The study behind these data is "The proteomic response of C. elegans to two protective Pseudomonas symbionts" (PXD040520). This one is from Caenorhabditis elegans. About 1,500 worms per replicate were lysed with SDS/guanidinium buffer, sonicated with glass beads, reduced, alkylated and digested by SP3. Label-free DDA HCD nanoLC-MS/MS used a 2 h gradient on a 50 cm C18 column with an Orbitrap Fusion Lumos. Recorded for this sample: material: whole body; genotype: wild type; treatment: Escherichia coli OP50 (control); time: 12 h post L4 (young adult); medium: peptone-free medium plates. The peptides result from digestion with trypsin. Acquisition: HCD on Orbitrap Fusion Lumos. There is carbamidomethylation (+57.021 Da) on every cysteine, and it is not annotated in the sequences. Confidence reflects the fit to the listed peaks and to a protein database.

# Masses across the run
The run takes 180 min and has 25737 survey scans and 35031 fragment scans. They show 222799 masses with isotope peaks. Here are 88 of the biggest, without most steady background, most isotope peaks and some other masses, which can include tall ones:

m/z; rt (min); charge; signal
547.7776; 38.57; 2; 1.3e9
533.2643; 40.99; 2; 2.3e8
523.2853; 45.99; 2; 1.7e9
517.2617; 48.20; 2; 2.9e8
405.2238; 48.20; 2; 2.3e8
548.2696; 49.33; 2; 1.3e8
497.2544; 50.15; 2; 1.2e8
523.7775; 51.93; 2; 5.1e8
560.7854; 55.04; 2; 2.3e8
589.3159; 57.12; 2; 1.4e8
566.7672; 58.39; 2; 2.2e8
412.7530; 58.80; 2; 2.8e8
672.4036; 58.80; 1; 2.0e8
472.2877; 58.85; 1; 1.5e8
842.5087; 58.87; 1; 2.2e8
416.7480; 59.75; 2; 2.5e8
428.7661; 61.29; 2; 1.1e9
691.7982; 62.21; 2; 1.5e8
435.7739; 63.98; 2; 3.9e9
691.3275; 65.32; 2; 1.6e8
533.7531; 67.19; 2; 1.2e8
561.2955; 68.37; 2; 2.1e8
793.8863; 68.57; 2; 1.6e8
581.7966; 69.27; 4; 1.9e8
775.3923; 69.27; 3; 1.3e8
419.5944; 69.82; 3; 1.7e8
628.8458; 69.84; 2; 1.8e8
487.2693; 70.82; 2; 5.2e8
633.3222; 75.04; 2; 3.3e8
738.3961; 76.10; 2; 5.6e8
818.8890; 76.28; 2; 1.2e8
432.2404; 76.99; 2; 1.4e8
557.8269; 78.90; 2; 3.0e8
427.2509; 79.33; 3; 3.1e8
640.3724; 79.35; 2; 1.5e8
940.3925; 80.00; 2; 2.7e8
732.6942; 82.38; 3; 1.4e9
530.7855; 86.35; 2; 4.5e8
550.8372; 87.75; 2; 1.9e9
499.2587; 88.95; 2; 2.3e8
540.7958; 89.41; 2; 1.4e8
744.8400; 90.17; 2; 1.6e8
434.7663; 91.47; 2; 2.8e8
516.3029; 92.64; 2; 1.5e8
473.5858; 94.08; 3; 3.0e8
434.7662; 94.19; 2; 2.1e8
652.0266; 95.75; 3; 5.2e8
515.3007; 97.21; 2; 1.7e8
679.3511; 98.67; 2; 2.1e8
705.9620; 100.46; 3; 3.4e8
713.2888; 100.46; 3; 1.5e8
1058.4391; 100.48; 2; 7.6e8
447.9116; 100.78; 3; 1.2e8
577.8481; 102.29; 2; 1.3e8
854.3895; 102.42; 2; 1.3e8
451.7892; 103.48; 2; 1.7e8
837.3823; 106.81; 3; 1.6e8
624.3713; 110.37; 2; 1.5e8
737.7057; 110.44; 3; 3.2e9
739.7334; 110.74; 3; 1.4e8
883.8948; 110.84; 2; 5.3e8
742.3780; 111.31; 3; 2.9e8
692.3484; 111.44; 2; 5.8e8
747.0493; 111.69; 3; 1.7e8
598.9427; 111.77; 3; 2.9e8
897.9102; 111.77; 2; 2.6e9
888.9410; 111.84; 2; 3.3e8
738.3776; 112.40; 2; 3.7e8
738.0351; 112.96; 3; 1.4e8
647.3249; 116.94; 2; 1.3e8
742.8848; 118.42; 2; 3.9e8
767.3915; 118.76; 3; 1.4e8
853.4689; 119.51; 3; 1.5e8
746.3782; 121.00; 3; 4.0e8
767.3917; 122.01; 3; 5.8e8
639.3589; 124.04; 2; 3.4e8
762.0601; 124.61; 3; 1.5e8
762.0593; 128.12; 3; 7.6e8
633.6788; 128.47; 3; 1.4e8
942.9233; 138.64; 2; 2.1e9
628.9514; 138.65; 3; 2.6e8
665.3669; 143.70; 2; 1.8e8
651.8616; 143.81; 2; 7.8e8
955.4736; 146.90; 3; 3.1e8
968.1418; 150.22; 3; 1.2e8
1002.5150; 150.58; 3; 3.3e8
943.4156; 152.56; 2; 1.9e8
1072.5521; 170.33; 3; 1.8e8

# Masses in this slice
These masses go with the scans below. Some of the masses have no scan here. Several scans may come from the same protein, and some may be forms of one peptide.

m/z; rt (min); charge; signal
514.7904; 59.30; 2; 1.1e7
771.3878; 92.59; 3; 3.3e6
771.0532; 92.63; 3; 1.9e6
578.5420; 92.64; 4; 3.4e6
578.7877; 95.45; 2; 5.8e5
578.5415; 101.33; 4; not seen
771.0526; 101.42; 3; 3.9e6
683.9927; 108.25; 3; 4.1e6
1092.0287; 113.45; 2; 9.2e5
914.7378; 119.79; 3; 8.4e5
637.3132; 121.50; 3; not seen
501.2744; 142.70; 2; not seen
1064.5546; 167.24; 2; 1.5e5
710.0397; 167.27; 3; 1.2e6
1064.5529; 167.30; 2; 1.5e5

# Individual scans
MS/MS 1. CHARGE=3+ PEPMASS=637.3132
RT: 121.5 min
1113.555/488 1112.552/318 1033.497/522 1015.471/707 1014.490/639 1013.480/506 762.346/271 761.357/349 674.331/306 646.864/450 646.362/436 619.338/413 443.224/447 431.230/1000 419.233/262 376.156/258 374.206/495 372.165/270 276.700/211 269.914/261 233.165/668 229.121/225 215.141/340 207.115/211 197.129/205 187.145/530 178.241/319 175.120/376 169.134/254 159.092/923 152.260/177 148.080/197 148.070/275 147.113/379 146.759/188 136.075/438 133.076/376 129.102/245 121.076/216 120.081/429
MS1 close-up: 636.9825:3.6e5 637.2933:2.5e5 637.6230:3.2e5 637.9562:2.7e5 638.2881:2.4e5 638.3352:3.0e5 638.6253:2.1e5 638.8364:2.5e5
Top candidate: not identified

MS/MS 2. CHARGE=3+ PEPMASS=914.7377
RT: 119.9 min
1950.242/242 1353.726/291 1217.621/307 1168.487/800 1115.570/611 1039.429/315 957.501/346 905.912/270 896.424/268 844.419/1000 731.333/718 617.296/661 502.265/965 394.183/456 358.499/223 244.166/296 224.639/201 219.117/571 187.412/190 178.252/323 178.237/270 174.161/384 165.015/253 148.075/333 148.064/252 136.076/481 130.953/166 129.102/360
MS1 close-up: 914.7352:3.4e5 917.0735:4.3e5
Top candidate: unassigned

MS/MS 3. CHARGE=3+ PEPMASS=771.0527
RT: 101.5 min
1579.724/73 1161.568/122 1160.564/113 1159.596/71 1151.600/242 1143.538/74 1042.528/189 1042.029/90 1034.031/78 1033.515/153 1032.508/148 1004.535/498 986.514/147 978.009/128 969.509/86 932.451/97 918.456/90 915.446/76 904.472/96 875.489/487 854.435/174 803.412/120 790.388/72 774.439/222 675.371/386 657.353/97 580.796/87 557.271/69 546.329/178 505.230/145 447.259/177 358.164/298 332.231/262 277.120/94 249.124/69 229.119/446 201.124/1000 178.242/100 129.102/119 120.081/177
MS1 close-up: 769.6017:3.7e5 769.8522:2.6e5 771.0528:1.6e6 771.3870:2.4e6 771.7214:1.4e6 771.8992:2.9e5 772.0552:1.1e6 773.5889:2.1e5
Top candidate: DLEFVKGENQFETVEVDGKK
Estimated confidence: 99%
Peak assignments: {"120.081": "imm(F)", "129.102": "y1-H2O", "201.124": "a2", "229.119": "b2", "249.124": "internal-EF-CO", "277.120": "internal-EF", "332.231": "y3", "358.164": "b3", "447.259": "y4", "505.230": "b4", "546.329": "y5", "675.371": "y6", "774.439": "y7", "790.388": "y14^2", "854.435": "y15^2", "875.489": "y8", "918.456": "b8", "986.514": "y9-H2O", "1004.535": "y9", "1032.508": "b9", "1033.515": "y18-NH3^2", "1042.029": "y18^2", "1042.528": "y18^2 iso1", "1143.538": "b10-NH3", "1151.600": "y10", "1160.564": "b10", "1161.568": "b10 iso1"}

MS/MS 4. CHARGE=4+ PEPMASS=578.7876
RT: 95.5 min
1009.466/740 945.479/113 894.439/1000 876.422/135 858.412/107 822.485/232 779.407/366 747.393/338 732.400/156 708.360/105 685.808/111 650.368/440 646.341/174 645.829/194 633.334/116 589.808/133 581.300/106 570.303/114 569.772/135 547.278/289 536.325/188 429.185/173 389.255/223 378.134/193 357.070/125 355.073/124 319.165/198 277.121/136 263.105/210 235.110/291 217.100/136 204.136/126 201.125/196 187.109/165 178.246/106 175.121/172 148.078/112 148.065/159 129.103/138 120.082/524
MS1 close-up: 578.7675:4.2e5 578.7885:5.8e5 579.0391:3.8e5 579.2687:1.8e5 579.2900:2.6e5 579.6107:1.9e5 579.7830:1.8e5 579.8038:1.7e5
Top candidate: KDLEFVKGEN[Deamidated]QFETVEVDGK
Estimated confidence: 85%
Close rivals: none of these (15%)
Peak assignments: {"120.082": "imm(F)", "129.103": "y1-H2O", "187.109": "y2-NH3", "204.136": "y2", "319.165": "y3", "547.278": "y5", "581.300": "b10^2", "633.334": "b5", "646.341": "y6", "732.400": "b6", "747.393": "y7", "858.412": "y8-H2O", "876.422": "y8"}

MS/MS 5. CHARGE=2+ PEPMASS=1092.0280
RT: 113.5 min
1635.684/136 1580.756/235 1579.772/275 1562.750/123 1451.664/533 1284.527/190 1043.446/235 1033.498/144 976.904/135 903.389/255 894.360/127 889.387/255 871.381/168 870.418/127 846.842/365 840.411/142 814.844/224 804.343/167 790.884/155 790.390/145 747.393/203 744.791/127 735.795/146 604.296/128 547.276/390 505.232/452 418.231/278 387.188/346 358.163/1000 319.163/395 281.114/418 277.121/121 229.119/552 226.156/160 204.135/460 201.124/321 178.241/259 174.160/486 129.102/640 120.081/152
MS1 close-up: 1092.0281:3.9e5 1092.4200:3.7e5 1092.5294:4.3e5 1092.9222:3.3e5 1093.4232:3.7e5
Relative to scan 3, this peptide measures about 128.09 Da lighter. Shared peaks include that scan's b2, b3 and b4. Shifted by that mass: that scan's y3 to 204.135 (y2 here), y4 to 319.163 (y3 here), y5 to 418.231 (y4 here), y6 to 547.276 (y5 here), y8 to 747.393 (y7 here).
Top candidate: DLEFVKGENQFETVEVDGK
Estimated confidence: 99%
Peak assignments: {"120.081": "imm(F)", "129.102": "y1-H2O", "201.124": "a2", "204.135": "y2", "229.119": "b2", "277.121": "internal-EF", "319.163": "y3", "358.163": "b3", "418.231": "y4", "505.232": "b4", "547.276": "y5", "604.296": "b5", "747.393": "y7", "790.390": "y14^2", "1451.664": "y13", "1562.750": "y14-NH3", "1579.772": "y14"}

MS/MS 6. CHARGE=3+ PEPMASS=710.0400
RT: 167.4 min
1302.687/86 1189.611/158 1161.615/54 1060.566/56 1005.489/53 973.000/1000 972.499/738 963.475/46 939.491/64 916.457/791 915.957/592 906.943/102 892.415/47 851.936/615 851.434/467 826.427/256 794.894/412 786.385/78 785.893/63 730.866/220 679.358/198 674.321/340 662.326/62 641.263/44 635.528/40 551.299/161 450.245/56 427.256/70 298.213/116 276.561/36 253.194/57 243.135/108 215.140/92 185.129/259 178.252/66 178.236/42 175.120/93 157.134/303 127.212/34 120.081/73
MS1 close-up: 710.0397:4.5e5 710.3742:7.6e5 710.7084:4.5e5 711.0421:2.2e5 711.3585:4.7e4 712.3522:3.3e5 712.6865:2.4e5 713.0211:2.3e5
Top candidate: ALLELQLGAEELFQTFQR with a sodium ion in place of a proton (+21.982 Da) (unlocalised)
Estimated confidence: 90%
Peak assignments: {"120.081": "imm(F)", "157.134": "a2", "175.120": "y1", "185.129": "b2", "215.140": "internal-LE-CO", "243.135": "internal-LE", "298.213": "b3", "427.256": "b4", "450.245": "y3", "551.299": "y4", "662.326": "y5-NH3", "674.321": "y11^2", "679.358": "y5", "730.866": "y12^2", "785.893": "y13-H2O^2", "786.385": "y13-NH3^2", "794.894": "y13^2", "826.427": "y6", "851.434": "y14^2", "851.936": "y14^2 iso1", "906.943": "y15-H2O^2", "915.957": "y15^2", "916.457": "y15^2 iso1", "972.499": "y16^2", "973.000": "y16^2 iso1", "1060.566": "b10", "1161.615": "a11", "1189.611": "b11", "1302.687": "b12"}

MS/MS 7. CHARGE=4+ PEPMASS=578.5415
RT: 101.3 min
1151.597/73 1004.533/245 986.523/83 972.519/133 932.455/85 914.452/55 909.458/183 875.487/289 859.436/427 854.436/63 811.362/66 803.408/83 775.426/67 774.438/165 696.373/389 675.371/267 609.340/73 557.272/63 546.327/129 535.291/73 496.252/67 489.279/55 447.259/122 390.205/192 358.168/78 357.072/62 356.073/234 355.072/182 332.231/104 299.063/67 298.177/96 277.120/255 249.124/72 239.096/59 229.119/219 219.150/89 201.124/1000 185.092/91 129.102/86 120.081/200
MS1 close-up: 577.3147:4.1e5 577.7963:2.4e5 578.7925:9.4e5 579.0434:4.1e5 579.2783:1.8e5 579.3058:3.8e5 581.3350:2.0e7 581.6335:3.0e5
The same neutral mass as scan 3, in a different charge state and at about the same time. Recurring here: scan 3's y4, y5, y6, y7, y8, y9, y10 and y15^2.
Top candidate: DLEFVKGENQFETVEVDGKK
Estimated confidence: 99%
Peak assignments: {"120.081": "imm(F)", "129.102": "y1-H2O", "201.124": "a2", "229.119": "b2", "249.124": "internal-EF-CO", "277.120": "internal-EF", "332.231": "y3", "390.205": "internal-LEF", "447.259": "y4", "546.327": "y5", "675.371": "y6", "774.438": "y7", "854.436": "y15^2", "875.487": "y8", "986.523": "y9-H2O", "1004.533": "y9", "1151.597": "y10"}
Probable second peptide in the scan: SPLYSISSFR, charge 2, m/z 578.80; its peaks: b2 185.092, b3 298.177, y4 496.252, y5 609.340, y6 696.373, y7 859.436, y8 972.519

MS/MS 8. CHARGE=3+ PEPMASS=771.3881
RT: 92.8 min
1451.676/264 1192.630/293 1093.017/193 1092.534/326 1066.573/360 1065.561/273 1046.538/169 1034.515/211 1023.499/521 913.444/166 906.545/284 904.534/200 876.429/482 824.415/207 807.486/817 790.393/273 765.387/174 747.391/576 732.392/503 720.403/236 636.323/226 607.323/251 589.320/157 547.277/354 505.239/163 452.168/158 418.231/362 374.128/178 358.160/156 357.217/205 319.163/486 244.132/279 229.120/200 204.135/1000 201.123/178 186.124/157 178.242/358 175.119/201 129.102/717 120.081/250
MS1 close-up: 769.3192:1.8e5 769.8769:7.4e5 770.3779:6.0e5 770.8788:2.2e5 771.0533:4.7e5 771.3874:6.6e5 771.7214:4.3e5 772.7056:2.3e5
Top candidate: KDLEFVKGENQFETVEVDGK via the M+1 peak
Estimated confidence: 99%
Peak assignments: {"120.081": "imm(F)", "129.102": "y1-H2O", "186.124": "y2-H2O", "201.123": "internal-TV", "204.135": "y2", "229.120": "internal-DL", "244.132": "b2", "319.163": "y3", "357.217": "b3", "358.160": "internal-DLE", "418.231": "y4", "547.277": "y5", "636.323": "b11-NH3^2", "732.392": "b6", "747.391": "y7", "765.387": "prec-NH3^3", "790.393": "y14^2", "824.415": "b14-H2O^2", "876.429": "y8", "913.444": "y16^2", "1023.499": "y9", "1034.515": "y18^2", "1046.538": "b9", "1451.676": "y13"}

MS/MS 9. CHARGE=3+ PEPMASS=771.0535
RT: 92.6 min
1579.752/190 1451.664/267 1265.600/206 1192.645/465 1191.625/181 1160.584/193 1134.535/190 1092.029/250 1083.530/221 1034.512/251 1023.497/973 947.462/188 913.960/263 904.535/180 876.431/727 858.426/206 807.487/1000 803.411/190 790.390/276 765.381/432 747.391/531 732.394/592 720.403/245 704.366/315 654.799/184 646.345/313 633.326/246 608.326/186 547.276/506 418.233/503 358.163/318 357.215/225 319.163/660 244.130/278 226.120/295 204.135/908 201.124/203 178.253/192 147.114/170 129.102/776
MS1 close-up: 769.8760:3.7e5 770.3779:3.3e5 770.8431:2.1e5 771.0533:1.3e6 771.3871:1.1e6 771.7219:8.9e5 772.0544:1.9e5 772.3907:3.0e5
Against scan 4, this peptide measures about 0.98 Da lighter. Shared peaks include scan 4's b5, b6, y2, y3, y5, y6, y7 and y8.
Top candidate: KDLEFVKGENQFETVEVDGK
Estimated confidence: 99%
Peak assignments: {"129.102": "y1-H2O", "147.114": "y1", "201.124": "internal-TV", "204.135": "y2", "226.120": "b2-H2O", "244.130": "b2", "319.163": "y3", "357.215": "b3", "358.163": "internal-DLE", "418.233": "y4", "547.276": "y5", "633.326": "b5", "646.345": "y6", "732.394": "b6", "747.391": "y7", "765.381": "prec-NH3^3", "790.390": "y14^2", "858.426": "y8-H2O", "876.431": "y8", "947.462": "b16^2", "1023.497": "y9", "1034.512": "y18^2", "1083.530": "y19-NH3^2", "1092.029": "y19^2", "1134.535": "y10-NH3", "1160.584": "b10", "1265.600": "y11", "1451.664": "y13", "1579.752": "y14"}

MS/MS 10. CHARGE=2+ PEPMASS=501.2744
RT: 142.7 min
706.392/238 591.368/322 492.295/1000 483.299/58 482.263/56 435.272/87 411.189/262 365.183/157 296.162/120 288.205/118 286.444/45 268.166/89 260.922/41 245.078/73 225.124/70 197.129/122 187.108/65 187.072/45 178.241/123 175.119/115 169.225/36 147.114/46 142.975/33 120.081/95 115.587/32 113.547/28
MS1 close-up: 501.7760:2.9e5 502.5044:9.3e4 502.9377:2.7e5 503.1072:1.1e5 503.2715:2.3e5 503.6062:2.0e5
Top candidate: [Gln->pyro-Glu]-QLADVGFLR
Estimated confidence: 99%
Peak assignments: {"120.081": "imm(F)", "175.119": "y1", "187.072": "internal-AD", "197.129": "a2", "225.124": "b2", "268.166": "a3", "288.205": "y2", "296.162": "b3", "411.189": "b4", "435.272": "y3", "492.295": "y4", "591.368": "y5", "706.392": "y6"}

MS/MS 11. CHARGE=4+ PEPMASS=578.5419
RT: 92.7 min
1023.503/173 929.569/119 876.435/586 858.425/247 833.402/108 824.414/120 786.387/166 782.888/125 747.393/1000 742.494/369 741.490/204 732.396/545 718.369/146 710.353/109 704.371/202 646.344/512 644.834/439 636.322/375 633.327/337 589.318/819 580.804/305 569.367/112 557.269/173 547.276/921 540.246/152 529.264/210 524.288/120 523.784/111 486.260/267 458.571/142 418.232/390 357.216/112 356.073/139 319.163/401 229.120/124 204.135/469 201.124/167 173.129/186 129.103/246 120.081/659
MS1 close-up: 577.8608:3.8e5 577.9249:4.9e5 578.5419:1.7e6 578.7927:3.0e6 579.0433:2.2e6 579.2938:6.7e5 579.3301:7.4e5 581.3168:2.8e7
Same neutral mass as scan 9, at another charge and at about the same time. The peaks in common include scan 9's y2, y3, y4, y5, y6, y7, y8 and y9.
Top candidate: KDLEFVKGENQFETVEVDGK
Estimated confidence: 99%
Peak assignments: {"120.081": "imm(F)", "129.103": "y1-H2O", "173.129": "internal-TV-CO", "201.124": "internal-TV", "204.135": "y2", "229.120": "internal-DL", "319.163": "y3", "357.216": "b3", "418.232": "y4", "486.260": "b4", "523.784": "b9^2", "524.288": "b9^2 iso1", "529.264": "y5-H2O", "547.276": "y5", "580.804": "b10^2", "633.327": "b5", "636.322": "b11-NH3^2", "644.834": "b11^2", "646.344": "y6", "718.369": "b12^2", "732.396": "b6", "747.393": "y7", "782.888": "b13^2", "824.414": "b14-H2O^2", "858.425": "y8-H2O", "876.435": "y8", "1023.503": "y9"}

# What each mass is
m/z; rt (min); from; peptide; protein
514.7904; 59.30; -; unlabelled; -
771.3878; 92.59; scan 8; KDLEFVKGENQFETVEVDGK via the M+1 peak; eef-2
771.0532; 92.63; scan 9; KDLEFVKGENQFETVEVDGK; eef-2
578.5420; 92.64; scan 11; KDLEFVKGENQFETVEVDGK; eef-2
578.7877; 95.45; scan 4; KDLEFVKGEN[Deamidated]QFETVEVDGK; eef-2
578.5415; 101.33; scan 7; DLEFVKGENQFETVEVDGKK; eef-2
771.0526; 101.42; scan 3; DLEFVKGENQFETVEVDGKK; eef-2
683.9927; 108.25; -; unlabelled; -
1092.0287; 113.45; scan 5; DLEFVKGENQFETVEVDGK; eef-2
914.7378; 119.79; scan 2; unlabelled; -
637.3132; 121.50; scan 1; unlabelled; -
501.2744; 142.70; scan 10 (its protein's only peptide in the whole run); [Gln->pyro-Glu]-QLADVGFLR; unc-97 (rests on one peptide)
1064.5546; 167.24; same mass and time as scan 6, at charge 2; ALLELQLGAEELFQTFQR with a sodium ion in place of a proton (+21.982 Da); the site is not settled; eef-2
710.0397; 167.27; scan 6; ALLELQLGAEELFQTFQR with a sodium ion in place of a proton (+21.982 Da) (unlocalised); eef-2
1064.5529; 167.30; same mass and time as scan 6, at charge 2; ALLELQLGAEELFQTFQR + a sodium ion in place of a proton (+21.982 Da) (site open); eef-2

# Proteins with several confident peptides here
- Scans 3, 4, 5, 6, 7, 8, 9 and 11: 4 peptides of Elongation factor 2 (eef-2, P29691). These scans cover residues 84-104 and 175-192 of its 852 residues.